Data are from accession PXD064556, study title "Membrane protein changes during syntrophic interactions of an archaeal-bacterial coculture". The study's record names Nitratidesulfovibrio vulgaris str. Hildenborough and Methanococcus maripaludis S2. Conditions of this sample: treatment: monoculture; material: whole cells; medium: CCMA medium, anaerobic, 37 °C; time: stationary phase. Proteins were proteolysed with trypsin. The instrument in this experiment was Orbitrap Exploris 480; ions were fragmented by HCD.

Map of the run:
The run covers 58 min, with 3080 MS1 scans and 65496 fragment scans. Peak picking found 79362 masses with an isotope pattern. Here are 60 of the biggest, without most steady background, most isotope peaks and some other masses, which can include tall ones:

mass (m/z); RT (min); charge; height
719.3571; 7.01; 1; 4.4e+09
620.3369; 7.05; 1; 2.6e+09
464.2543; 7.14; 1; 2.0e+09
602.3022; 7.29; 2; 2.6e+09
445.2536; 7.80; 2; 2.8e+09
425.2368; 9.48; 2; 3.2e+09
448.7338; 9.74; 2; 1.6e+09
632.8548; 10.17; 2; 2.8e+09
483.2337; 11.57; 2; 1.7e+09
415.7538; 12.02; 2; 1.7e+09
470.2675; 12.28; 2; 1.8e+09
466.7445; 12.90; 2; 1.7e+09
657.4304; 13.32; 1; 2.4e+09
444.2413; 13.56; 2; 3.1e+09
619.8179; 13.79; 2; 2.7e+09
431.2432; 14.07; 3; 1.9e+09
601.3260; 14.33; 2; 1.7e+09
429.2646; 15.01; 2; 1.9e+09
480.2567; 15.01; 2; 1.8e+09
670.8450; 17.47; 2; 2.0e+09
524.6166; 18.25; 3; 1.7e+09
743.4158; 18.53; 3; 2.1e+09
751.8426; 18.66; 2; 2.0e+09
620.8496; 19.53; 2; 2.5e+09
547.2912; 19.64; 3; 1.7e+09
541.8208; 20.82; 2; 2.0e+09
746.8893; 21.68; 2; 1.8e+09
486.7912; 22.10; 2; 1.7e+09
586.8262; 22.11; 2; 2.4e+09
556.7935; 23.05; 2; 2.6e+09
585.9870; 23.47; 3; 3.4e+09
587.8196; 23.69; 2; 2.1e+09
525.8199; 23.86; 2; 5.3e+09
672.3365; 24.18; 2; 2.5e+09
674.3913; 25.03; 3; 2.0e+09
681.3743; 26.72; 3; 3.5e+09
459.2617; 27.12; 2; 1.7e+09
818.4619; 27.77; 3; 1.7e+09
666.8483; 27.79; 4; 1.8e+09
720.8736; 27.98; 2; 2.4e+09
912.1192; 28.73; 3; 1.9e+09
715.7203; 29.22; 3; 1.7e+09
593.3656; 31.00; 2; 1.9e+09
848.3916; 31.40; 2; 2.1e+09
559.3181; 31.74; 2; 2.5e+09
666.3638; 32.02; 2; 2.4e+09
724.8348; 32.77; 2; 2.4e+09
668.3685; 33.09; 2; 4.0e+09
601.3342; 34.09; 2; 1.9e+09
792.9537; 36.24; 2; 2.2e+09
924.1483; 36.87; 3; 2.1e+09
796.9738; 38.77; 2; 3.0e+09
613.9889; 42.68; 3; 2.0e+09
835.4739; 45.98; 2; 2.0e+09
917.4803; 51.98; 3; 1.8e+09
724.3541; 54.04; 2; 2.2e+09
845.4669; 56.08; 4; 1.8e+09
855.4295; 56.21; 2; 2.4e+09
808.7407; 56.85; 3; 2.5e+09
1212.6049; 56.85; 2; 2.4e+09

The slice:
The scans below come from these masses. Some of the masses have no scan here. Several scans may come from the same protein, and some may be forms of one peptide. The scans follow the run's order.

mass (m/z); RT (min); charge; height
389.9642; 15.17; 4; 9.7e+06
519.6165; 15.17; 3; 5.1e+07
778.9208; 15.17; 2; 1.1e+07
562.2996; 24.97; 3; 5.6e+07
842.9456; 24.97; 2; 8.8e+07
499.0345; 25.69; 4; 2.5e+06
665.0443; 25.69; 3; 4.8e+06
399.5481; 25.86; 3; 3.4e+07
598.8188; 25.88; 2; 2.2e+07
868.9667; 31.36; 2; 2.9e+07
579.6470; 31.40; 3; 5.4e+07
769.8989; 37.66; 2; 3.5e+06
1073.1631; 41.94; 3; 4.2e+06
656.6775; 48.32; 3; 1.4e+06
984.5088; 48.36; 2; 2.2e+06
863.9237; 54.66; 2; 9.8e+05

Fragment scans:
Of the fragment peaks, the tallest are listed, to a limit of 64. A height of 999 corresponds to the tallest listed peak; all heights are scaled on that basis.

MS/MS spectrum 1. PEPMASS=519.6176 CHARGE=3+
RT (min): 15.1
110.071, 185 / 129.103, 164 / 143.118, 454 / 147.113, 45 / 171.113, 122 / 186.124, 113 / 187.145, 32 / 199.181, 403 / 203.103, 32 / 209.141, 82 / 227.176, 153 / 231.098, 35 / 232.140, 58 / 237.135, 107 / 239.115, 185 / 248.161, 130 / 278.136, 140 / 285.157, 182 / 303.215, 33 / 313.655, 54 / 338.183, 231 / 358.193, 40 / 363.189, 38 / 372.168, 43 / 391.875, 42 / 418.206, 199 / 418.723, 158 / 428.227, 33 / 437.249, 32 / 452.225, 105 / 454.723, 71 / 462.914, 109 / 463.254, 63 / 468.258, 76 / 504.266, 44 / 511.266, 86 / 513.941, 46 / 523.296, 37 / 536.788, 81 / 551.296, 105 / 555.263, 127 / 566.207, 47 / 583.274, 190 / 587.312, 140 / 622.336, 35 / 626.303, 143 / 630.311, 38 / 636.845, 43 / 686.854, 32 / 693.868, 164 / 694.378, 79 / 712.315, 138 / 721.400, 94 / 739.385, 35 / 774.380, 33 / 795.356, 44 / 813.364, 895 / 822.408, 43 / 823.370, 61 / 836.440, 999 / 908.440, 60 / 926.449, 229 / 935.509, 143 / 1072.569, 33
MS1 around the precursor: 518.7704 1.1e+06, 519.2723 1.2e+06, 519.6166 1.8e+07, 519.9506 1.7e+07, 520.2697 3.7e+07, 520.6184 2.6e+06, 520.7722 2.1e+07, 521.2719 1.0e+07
Shortlist:
* GINVTHVPIAHGEGR (very high, 99%)
Protein: Phosphoribosylformylglycinamidine synthase subunit PurQ (purQ, Q6M0U0)
Fragment annotation: 110.07 (immonium H), 143.12 (a2), 171.11 (b2), 209.14 (internal HV-CO), 232.14 (y2), 237.14 (internal HV), 239.12 (internal TH), 278.14 (y5(2+)), 285.16 (b3), 313.66 (y6(2+)), 338.18 (internal VTH), 418.21 (y4), 418.72 (y8(2+)), 437.25 (internal VTHV), 452.23 (internal NVTH), 462.91 (y13(3+)), 468.26 (y9(2+)), 513.94 (parent-NH3(3+)), 536.79 (y10(2+)), 555.26 (y5), 587.31 (y11(2+)), 622.34 (b6), 626.30 (y6), 636.85 (y12(2+)), 693.87 (y13(2+)), 721.40 (b7), 739.39 (y7), 836.44 (y8), 935.51 (y9), 1072.57 (y10)
Another precursor seems to contribute: ILTEGYDTK, 2+, precursor 520.27. Ions: 147.11 (y1), 227.18 (b2), 248.16 (y2), 363.19 (y3), 583.27 (y5), 712.32 (y6), 813.36 (y7), 926.45 (y8)

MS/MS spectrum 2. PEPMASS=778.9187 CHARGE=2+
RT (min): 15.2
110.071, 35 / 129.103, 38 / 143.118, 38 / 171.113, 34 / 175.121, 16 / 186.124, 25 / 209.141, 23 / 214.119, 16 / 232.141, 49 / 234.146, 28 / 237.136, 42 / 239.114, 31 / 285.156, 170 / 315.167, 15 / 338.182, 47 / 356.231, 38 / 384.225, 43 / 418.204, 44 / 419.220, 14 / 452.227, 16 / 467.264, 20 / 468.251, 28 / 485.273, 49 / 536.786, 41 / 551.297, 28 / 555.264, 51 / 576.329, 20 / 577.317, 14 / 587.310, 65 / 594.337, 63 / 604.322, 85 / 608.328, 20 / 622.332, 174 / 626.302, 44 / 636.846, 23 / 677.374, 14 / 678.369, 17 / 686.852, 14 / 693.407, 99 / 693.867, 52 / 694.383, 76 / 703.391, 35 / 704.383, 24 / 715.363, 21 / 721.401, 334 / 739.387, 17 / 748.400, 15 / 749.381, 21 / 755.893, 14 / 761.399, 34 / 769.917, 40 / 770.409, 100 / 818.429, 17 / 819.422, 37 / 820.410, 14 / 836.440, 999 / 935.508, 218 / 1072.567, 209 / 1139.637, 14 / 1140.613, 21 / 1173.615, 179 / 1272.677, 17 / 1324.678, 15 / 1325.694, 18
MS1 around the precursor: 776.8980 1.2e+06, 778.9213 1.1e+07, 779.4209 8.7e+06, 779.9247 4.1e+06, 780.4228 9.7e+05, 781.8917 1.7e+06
The same neutral mass as scan 1, in a different charge state and at about the same time. Shared peaks include scan 1's y7, y8, y9, y10, y10(2+), y11(2+), y12(2+) and y13(2+).
Shortlist:
* GINVTHVPIAHGEGR (very high, 99%)
Protein: Phosphoribosylformylglycinamidine synthase subunit PurQ (purQ, Q6M0U0)
Fragment annotation: 110.07 (immonium H), 143.12 (a2), 171.11 (b2), 175.12 (y1), 186.12 (internal NV-CO), 209.14 (internal HV-CO), 214.12 (internal NV), 232.14 (y2), 237.14 (internal HV), 239.11 (internal TH), 285.16 (b3), 315.17 (internal NVT), 338.18 (internal VTH), 356.23 (a4), 384.23 (b4), 418.20 (y4), 452.23 (internal NVTH), 467.26 (b5-H2O), 485.27 (b5), 536.79 (y10(2+)), 555.26 (y5), 587.31 (y11(2+)), 594.34 (a6), 604.32 (b6-H2O), 622.33 (b6), 626.30 (y6), 636.85 (y12(2+)), 693.41 (a7), 693.87 (y13(2+)), 703.39 (b7-H2O), 721.40 (b7), 739.39 (y7), 769.92 (parent-H2O(2+)), 770.41 (parent-NH3(2+)), 818.43 (y8-H2O), 836.44 (y8), 935.51 (y9), 1072.57 (y10), 1139.64 (b11), 1173.62 (y11), 1272.68 (y12), 1325.69 (b13)

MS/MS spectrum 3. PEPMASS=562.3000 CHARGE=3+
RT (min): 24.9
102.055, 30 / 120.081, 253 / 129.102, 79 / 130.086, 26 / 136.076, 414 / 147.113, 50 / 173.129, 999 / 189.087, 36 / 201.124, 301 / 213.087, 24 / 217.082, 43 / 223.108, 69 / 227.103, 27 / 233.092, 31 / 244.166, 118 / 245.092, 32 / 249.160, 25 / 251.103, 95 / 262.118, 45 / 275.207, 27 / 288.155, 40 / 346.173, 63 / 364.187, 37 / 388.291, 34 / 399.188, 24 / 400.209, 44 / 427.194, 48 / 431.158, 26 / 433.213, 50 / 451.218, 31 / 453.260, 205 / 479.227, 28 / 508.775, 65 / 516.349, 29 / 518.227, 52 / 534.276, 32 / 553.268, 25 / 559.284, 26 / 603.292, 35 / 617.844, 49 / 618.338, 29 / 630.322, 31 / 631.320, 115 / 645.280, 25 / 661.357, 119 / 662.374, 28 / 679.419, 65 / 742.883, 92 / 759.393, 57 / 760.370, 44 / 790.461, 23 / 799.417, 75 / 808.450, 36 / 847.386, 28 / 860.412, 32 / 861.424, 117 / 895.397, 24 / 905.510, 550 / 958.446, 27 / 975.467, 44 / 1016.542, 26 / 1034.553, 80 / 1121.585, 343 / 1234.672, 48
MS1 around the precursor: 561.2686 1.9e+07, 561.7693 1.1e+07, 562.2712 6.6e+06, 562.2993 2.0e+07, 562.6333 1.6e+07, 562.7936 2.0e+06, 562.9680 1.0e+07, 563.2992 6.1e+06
Shortlist:
* SLYSISEPEYQLKK (very high, 99%)
Protein: Phosphoribosylformylglycinamidine synthase subunit PurQ (purQ, Q6M0U0)
Fragment annotation: 102.06 (immonium E), 129.10 (y1-H2O), 130.09 (y1-NH3), 136.08 (immonium Y), 147.11 (y1), 173.13 (a2), 189.09 (internal SE-CO), 201.12 (b2), 217.08 (internal SE), 223.11 (internal YS-CO), 227.10 (internal EP), 233.09 (internal YS-H2O), 251.10 (internal YS), 275.21 (y2), 288.16 (internal SIS), 346.17 (b3-H2O), 364.19 (b3), 388.29 (y3), 433.21 (b4-H2O), 451.22 (b4), 453.26 (y7(2+)), 508.78 (y8-H2O(2+)), 516.35 (y4), 518.23 (internal PEYQ), 617.84 (y10(2+)), 661.36 (y11(2+)), 679.42 (y5), 742.88 (y12(2+)), 799.42 (y13(2+)), 808.45 (y6), 905.51 (y7), 1016.54 (y8-H2O), 1034.55 (y8), 1121.59 (y9), 1234.67 (y10)

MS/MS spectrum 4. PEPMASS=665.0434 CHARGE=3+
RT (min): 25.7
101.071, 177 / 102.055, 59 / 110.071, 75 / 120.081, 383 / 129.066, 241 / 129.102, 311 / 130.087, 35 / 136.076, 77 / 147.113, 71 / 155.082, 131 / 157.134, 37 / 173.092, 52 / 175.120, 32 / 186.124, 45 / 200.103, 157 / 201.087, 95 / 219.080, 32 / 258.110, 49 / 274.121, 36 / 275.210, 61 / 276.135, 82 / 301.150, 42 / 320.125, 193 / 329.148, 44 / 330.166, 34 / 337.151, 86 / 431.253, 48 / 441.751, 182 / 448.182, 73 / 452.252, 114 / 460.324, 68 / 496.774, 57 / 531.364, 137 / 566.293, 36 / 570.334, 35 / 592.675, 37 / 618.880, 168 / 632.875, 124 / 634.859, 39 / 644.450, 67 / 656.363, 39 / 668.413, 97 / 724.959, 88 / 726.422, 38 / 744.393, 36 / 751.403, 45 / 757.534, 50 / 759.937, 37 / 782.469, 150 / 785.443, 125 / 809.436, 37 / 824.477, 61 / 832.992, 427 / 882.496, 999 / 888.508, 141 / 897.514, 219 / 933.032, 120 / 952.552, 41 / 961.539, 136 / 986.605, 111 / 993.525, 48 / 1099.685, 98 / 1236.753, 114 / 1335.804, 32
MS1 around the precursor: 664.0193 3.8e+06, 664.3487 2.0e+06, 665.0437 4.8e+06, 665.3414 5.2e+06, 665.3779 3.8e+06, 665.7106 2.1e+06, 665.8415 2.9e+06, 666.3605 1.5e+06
Shortlist:
* AGAETDIVHINDLIAGKKK (very high, 99%)
Protein: Phosphoribosylformylglycinamidine synthase subunit PurQ (purQ, Q6M0U0)
Fragment annotation: 101.07 (a2), 102.06 (immonium E), 110.07 (immonium H), 129.07 (b2), 129.10 (y1-H2O), 130.09 (y1-NH3), 147.11 (y1), 173.09 (internal AE-CO), 186.12 (internal GK), 200.10 (b3), 201.09 (internal AE), 258.11 (internal GAE), 275.21 (y2), 301.15 (a4), 329.15 (b4), 330.17 (internal TDI), 460.32 (y4), 531.36 (y5), 618.88 (y11(2+)), 644.45 (y6), 668.41 (y12(2+)), 724.96 (y13(2+)), 757.53 (y7), 782.47 (y14(2+)), 824.48 (y15-NH3(2+)), 832.99 (y15(2+)), 888.51 (y16-H2O(2+)), 897.51 (y16(2+)), 933.03 (y17(2+)), 952.55 (y18-H2O(2+)), 961.54 (y18(2+)), 986.61 (y9), 1099.69 (y10), 1236.75 (y11), 1335.80 (y12)

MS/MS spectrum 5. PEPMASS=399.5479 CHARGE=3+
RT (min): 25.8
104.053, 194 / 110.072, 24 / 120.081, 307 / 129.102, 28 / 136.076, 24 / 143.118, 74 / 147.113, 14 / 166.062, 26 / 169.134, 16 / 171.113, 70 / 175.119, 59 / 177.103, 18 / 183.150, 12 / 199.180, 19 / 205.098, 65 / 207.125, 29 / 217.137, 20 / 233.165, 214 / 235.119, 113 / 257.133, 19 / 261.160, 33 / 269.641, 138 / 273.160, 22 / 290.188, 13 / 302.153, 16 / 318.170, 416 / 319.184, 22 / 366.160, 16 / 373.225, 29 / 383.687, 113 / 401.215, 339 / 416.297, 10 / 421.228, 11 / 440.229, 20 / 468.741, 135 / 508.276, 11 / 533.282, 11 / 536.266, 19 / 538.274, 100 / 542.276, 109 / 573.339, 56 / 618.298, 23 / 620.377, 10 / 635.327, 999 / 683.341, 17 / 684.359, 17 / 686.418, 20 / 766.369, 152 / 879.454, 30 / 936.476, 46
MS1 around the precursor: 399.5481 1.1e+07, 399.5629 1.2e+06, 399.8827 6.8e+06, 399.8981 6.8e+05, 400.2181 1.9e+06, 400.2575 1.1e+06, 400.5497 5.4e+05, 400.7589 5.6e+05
Shortlist:
* IFGLMPHPER (very high, 99%)
Protein: Phosphoribosylformylglycinamidine synthase subunit PurQ (purQ, Q6M0U0)
Fragment annotation: 104.05 (immonium M), 110.07 (immonium H), 120.08 (immonium F), 143.12 (internal GL-CO), 171.11 (internal GL), 175.12 (y1), 177.10 (internal FG-CO), 205.10 (internal FG), 207.13 (internal PH-CO), 233.17 (a2), 235.12 (internal PH), 261.16 (b2), 269.64 (y4(2+)), 290.19 (a3), 302.15 (internal GLM), 318.17 (y5(2+)), 366.16 (internal MPH), 383.69 (y6(2+)), 401.22 (y3), 440.23 (y7(2+)), 468.74 (y8(2+)), 538.27 (y4), 542.28 (y9(2+)), 618.30 (y5-NH3), 635.33 (y5), 766.37 (y6), 879.45 (y7), 936.48 (y8)

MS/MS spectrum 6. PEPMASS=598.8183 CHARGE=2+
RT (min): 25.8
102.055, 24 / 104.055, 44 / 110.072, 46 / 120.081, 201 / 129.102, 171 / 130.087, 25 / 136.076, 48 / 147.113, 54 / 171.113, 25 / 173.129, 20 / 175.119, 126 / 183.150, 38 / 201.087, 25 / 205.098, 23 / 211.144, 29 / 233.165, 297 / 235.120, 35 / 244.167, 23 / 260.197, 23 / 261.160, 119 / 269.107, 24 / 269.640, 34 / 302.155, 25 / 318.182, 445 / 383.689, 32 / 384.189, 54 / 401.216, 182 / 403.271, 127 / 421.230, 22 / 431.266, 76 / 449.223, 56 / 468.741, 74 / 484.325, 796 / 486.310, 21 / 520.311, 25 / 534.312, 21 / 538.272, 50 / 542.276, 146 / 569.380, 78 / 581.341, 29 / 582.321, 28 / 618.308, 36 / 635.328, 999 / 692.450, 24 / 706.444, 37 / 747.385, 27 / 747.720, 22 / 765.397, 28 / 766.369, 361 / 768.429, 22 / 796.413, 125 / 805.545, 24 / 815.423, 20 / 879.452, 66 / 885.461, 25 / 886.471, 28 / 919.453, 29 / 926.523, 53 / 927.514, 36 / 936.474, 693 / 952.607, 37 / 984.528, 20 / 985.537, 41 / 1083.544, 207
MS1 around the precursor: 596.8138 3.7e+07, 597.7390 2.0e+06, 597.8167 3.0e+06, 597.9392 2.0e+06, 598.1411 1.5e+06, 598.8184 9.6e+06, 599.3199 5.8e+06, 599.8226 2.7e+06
The same neutral mass as scan 5, in a different charge state and at about the same time. Recurring here: that scan's y4, y5, y6, y6(2+), y7, y8, y8(2+) and y9(2+).
Shortlist:
* IFGLMPHPER (very high, 99%)
Protein: Phosphoribosylformylglycinamidine synthase subunit PurQ (purQ, Q6M0U0)
Fragment annotation: 102.06 (immonium E), 104.06 (immonium M), 110.07 (immonium H), 120.08 (immonium F), 171.11 (internal GL), 175.12 (y1), 205.10 (internal FG), 233.17 (a2), 235.12 (internal PH), 261.16 (b2), 302.16 (internal GLM), 318.18 (b3), 383.69 (y6(2+)), 384.19 (y3-NH3), 401.22 (y3), 403.27 (a4), 431.27 (b4), 449.22 (internal FGLM), 468.74 (y8(2+)), 538.27 (y4), 542.28 (y9(2+)), 635.33 (y5), 766.37 (y6), 768.43 (a7), 796.41 (b7), 879.45 (y7), 919.45 (y8-NH3), 936.47 (y8), 1083.54 (y9)

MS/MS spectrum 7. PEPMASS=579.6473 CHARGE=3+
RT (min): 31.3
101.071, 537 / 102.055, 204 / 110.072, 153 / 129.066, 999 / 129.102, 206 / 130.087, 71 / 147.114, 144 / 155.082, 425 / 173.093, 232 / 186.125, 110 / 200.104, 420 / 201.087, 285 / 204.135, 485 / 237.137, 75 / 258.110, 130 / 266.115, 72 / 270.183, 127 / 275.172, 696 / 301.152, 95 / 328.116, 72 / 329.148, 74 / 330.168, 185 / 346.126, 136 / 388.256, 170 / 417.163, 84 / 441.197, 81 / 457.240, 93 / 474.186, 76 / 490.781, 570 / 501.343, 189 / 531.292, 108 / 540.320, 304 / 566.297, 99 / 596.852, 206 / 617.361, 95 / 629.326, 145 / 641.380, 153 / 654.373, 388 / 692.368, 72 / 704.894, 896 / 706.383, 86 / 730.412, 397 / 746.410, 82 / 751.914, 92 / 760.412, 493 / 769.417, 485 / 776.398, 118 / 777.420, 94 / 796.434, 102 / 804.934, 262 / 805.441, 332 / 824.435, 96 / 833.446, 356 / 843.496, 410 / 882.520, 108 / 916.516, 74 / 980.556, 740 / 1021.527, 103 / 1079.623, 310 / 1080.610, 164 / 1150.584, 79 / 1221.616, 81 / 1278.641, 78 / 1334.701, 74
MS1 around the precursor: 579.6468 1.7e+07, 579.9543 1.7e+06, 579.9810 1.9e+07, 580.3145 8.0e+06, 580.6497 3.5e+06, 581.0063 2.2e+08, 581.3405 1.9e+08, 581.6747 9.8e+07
Against scan 4, this peptide measures about 256.19 Da lighter. The peaks in common include scan 4's b2, b3, b4 and y1. Shifted by that mass: that scan's y4 to 204.14 (y2 here), y5 to 275.17 (y3 here), y6 to 388.26 (y4 here), y7 to 501.34 (y5 here), y9 to 730.41 (y7 here).
Shortlist:
* AGAETDIVHINDLIAGK (very high, 99%)
Protein: Phosphoribosylformylglycinamidine synthase subunit PurQ (purQ, Q6M0U0)
Fragment annotation: 101.07 (a2), 102.06 (immonium E), 110.07 (immonium H), 129.07 (b2), 129.10 (y1-H2O), 130.09 (y1-NH3), 147.11 (y1), 173.09 (internal AE-CO), 186.13 (y2-H2O), 200.10 (b3), 201.09 (internal AE), 204.14 (y2), 237.14 (internal VH), 258.11 (internal GAE), 275.17 (y3), 301.15 (a4), 328.12 (internal ETD-H2O), 329.15 (b4), 330.17 (internal TDI), 346.13 (internal ETD), 388.26 (y4), 417.16 (internal AETD), 490.78 (y9(2+)), 501.34 (y5), 540.32 (y10(2+)), 596.85 (y11(2+)), 654.37 (y12(2+)), 704.89 (y13(2+)), 730.41 (y7), 760.41 (y14-H2O(2+)), 769.42 (y14(2+)), 804.93 (y15(2+)), 805.44 (y15(2+)+i), 824.44 (y16-H2O(2+)), 833.45 (y16(2+)), 843.50 (y8), 980.56 (y9), 1079.62 (y10)

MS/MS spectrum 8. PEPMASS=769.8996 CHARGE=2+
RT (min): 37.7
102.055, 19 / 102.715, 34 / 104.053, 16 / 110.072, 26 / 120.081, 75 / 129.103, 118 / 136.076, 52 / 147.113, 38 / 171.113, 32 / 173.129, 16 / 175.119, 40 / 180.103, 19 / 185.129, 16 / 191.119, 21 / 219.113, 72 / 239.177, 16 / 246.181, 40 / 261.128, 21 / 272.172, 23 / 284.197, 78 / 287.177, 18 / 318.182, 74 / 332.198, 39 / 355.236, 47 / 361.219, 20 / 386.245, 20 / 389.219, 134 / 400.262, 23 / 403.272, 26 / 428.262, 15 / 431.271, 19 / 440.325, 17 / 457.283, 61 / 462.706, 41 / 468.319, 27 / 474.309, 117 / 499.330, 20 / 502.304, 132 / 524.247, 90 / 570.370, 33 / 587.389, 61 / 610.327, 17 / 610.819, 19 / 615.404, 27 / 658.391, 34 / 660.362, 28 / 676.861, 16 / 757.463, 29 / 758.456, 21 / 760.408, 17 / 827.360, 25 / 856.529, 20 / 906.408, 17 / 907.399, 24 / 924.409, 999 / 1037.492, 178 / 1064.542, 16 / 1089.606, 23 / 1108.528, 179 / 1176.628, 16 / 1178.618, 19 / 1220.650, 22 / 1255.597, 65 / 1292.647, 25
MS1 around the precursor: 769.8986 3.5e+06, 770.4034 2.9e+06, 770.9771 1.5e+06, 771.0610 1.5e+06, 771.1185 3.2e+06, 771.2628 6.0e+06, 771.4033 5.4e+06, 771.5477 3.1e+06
Shortlist:
* LGLFALPSTDYGER (very high, 99%)
Protein: Phosphoribosylformylglycinamidine synthase subunit PurQ (purQ, Q6M0U0)
Fragment annotation: 102.06 (immonium E), 120.08 (immonium F), 136.08 (immonium Y), 171.11 (b2), 175.12 (y1), 185.13 (internal AL), 191.12 (internal FA-CO), 219.11 (internal FA), 284.20 (b3), 318.18 (internal GLF), 332.20 (internal LFA), 389.22 (internal GLFA), 403.27 (a4), 431.27 (b4), 462.71 (y8(2+)), 474.31 (a5), 502.30 (b5), 524.25 (y4), 827.36 (y7), 924.41 (y8), 1037.49 (y9), 1108.53 (y10), 1178.62 (b11), 1255.60 (y11)

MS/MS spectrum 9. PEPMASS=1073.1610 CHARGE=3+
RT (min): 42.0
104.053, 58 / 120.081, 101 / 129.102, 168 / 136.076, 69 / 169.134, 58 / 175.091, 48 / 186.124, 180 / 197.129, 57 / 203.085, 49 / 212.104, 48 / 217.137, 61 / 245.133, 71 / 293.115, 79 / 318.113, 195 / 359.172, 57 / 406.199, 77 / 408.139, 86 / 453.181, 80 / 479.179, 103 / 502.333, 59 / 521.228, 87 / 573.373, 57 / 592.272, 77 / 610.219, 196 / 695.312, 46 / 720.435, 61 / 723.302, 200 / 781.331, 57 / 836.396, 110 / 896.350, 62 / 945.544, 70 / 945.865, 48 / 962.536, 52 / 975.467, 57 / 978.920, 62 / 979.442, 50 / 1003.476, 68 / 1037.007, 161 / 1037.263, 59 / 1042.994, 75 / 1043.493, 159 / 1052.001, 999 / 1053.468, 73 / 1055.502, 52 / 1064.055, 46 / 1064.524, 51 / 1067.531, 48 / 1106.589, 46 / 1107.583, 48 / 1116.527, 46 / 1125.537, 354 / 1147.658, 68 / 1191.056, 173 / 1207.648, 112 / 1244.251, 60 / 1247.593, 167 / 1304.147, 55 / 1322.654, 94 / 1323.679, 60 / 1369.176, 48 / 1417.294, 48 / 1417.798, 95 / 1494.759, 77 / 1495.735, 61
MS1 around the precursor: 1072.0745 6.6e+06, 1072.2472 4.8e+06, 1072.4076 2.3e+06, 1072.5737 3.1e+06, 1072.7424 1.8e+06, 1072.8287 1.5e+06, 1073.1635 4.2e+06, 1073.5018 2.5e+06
Shortlist:
* MADYEIIMFPGGFSYGDDTGSGNAFANKIK picked at isotope +1 (very high, 99%)
Protein: Phosphoribosylformylglycinamidine synthase subunit PurQ (purQ, Q6M0U0)
Fragment annotation: 104.05 (immonium M), 120.08 (immonium F), 129.10 (y1-H2O), 136.08 (immonium Y), 175.09 (a2), 203.09 (b2), 212.10 (internal PGG), 217.14 (internal IM-CO), 245.13 (internal IM), 293.12 (internal YE), 318.11 (b3), 359.17 (internal FPGG), 406.20 (internal YEI), 408.14 (internal DYE), 479.18 (internal ADYE), 502.33 (y4), 521.23 (internal DYEI), 573.37 (y5), 610.22 (b5), 695.31 (a6), 720.44 (y6), 723.30 (b6), 836.40 (b7), 962.54 (y9), 1003.48 (y20(2+)), 1042.99 (y21-H2O(2+)), 1043.49 (y21-NH3(2+)), 1052.00 (y21(2+)), 1106.59 (y11), 1107.58 (y11+i), 1116.53 (y22-H2O(2+)), 1125.54 (y22(2+)), 1191.06 (y23(2+)), 1207.65 (y12), 1247.59 (y24(2+)), 1304.15 (y25(2+)), 1322.65 (y13)

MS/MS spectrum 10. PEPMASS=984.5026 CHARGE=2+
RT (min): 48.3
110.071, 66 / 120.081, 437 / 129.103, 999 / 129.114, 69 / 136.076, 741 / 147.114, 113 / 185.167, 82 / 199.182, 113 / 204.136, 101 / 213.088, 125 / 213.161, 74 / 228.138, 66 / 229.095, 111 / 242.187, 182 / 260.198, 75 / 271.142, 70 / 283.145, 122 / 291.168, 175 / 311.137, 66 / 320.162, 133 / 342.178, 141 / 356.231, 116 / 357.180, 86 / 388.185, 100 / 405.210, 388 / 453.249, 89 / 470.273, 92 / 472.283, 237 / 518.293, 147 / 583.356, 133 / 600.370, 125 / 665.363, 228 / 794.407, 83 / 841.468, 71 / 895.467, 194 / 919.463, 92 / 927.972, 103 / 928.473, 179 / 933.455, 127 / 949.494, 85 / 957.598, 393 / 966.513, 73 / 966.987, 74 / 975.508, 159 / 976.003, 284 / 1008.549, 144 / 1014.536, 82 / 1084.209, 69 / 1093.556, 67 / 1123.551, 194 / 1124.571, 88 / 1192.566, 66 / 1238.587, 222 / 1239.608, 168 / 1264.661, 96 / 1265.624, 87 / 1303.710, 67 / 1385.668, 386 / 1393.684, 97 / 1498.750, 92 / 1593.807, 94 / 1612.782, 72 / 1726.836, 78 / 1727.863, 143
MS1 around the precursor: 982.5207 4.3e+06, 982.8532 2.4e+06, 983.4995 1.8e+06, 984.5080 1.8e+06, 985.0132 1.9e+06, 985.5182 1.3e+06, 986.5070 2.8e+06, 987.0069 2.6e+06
Shortlist:
* IKNNLFDDLTEFINSGK (high, 90%)
Protein: Phosphoribosylformylglycinamidine synthase subunit PurQ (purQ, Q6M0U0)
Fragment annotation: 120.08 (immonium F), 129.10 (y1-H2O), 147.11 (y1), 204.14 (y2), 229.10 (internal NN), 242.19 (b2), 291.17 (y3), 342.18 (internal NNL), 356.23 (b3), 388.19 (y4-NH3), 405.21 (y4), 453.25 (b4-NH3), 470.27 (b4), 518.29 (y5), 583.36 (b5), 665.36 (y6), 794.41 (y7), 895.47 (y8), 919.46 (y16-NH3(2+)), 927.97 (y16(2+)), 928.47 (y16(2+)+i), 975.51 (parent-H2O(2+)), 976.00 (parent-NH3(2+)), 1008.55 (y9), 1123.55 (y10), 1238.59 (y11), 1385.67 (y12), 1498.75 (y13), 1612.78 (y14), 1726.84 (y15)
Another precursor seems to contribute: GVYFDGSSIEGFVSIESSDMMLKPDLK, 3+, precursor 984.48. Ions: 260.20 (y2), 320.16 (b3), 472.28 (y4), 600.37 (y5), 1393.68 (y12)

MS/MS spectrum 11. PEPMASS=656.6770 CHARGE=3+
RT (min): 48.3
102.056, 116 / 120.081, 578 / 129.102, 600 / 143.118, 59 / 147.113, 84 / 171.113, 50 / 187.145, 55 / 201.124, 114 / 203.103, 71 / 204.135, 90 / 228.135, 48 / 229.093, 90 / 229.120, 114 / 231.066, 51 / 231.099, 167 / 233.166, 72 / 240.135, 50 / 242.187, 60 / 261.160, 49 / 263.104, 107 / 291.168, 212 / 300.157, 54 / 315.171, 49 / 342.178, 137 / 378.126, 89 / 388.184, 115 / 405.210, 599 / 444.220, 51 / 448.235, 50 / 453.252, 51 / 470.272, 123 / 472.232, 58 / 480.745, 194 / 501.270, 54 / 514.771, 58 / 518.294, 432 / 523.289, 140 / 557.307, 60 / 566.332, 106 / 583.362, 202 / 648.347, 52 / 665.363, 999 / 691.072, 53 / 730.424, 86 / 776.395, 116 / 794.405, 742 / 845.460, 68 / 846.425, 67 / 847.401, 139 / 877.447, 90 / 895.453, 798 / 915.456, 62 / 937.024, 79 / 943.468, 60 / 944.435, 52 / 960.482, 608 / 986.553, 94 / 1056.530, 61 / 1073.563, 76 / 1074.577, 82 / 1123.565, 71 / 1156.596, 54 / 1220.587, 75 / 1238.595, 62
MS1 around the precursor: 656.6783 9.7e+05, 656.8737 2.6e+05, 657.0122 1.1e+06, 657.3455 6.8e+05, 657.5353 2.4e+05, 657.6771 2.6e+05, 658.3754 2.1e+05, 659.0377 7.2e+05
Same neutral mass as scan 10, at another charge and at about the same time. The peaks in common include scan 10's y3, y4, y5, y6, y7, y8, y10 and y11.
Shortlist:
* IKNNLFDDLTEFINSGK (very high, 99%)
Protein: Phosphoribosylformylglycinamidine synthase subunit PurQ (purQ, Q6M0U0)
Fragment annotation: 102.06 (immonium E), 120.08 (immonium F), 129.10 (y1-H2O), 147.11 (y1), 201.12 (internal DL-CO), 203.10 (internal TE-CO), 204.14 (y2), 228.14 (internal NL), 229.09 (internal NN), 229.12 (internal DL), 231.10 (internal TE), 233.17 (internal LF-CO), 242.19 (b2), 261.16 (internal LF), 263.10 (internal FD), 291.17 (y3), 342.18 (internal NNL), 388.18 (y4-NH3), 405.21 (y4), 448.24 (y8(2+)), 453.25 (b4-NH3), 470.27 (b4), 472.23 (b8-NH3(2+)), 480.75 (b8(2+)), 501.27 (y5-NH3), 518.29 (y5), 566.33 (b5-NH3), 583.36 (b5), 648.35 (y6-NH3), 665.36 (y6), 730.42 (b6), 776.40 (y7-H2O), 794.41 (y7), 845.46 (b7), 877.45 (y8-H2O), 895.45 (y8), 943.47 (b8-NH3), 960.48 (b8), 1056.53 (b9-NH3), 1073.56 (b9), 1123.57 (y10), 1156.60 (b10-H2O), 1220.59 (y11-H2O), 1238.60 (y11)

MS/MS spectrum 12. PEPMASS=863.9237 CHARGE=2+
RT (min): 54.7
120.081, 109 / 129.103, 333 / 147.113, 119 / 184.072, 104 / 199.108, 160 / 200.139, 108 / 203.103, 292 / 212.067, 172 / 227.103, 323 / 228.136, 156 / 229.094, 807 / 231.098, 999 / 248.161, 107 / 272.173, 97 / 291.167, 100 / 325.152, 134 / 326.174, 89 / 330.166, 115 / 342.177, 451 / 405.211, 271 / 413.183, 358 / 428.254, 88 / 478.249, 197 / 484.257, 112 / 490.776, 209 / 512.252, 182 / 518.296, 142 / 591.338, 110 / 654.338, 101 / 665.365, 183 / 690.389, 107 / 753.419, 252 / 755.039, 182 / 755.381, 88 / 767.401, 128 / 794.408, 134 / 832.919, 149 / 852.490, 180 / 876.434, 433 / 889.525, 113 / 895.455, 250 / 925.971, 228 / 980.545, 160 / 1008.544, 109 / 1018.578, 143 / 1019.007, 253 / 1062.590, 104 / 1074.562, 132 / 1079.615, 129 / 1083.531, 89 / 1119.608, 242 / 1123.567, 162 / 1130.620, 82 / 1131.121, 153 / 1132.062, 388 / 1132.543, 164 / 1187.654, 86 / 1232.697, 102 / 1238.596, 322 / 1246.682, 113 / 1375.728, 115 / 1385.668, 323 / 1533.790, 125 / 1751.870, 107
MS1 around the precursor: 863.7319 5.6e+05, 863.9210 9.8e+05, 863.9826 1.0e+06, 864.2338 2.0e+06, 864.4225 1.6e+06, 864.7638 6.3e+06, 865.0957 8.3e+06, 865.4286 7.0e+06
Compared with scan 10, this peptide measures about 241.16 Da lighter. Shared peaks include scan 10's y5, y6, y7, y8, y9, y10, y11 and y12.
Shortlist:
* NNLFDDLTEFINSGK (very high, 99%)
Protein: Phosphoribosylformylglycinamidine synthase subunit PurQ (purQ, Q6M0U0)
Fragment annotation: 120.08 (immonium F), 129.10 (y1-H2O), 147.11 (y1), 212.07 (b2-NH3), 229.09 (b2), 291.17 (y3), 325.15 (b3-NH3), 342.18 (b3), 405.21 (y4), 518.30 (y5), 665.37 (y6), 794.41 (y7), 895.46 (y8), 1008.54 (y9), 1123.57 (y10), 1238.60 (y11), 1385.67 (y12)
Another precursor seems to contribute: TEVPEWVSMSAEDIEAKIVEMAK, 3+, precursor 864.76. Ions: 231.10 (b2), 330.17 (b3), 690.39 (y6), 889.53 (y8), 1246.68 (y11), 1375.73 (y12), 1533.79 (y14), 1751.87 (y16)

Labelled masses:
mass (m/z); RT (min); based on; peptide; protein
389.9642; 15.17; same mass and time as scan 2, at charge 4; GINVTHVPIAHGEGR; purQ
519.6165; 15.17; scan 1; GINVTHVPIAHGEGR; purQ
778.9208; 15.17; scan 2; GINVTHVPIAHGEGR; purQ
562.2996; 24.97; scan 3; SLYSISEPEYQLKK; purQ
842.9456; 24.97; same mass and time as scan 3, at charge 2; SLYSISEPEYQLKK; purQ
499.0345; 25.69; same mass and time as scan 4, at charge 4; AGAETDIVHINDLIAGKKK; purQ
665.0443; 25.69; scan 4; AGAETDIVHINDLIAGKKK; purQ
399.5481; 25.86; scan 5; IFGLMPHPER; purQ
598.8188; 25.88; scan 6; IFGLMPHPER; purQ
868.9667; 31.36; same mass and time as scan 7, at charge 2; AGAETDIVHINDLIAGK; purQ
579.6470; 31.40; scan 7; AGAETDIVHINDLIAGK; purQ
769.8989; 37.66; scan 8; LGLFALPSTDYGER; purQ
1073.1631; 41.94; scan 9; MADYEIIMFPGGFSYGDDTGSGNAFANKIK picked at isotope +1; purQ
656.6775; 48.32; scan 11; IKNNLFDDLTEFINSGK; purQ
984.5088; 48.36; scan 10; IKNNLFDDLTEFINSGK; purQ
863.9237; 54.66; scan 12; NNLFDDLTEFINSGK; purQ

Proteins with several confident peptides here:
- Scans 1, 2, 3, 4, 5, 6, 7, 8, 9, 10, 11 and 12: 9 peptides of Phosphoribosylformylglycinamidine synthase subunit PurQ (purQ, Q6M0U0). These scans cover residues 29-92, 107-120, 151-165 and 219-242 of its 272 residues.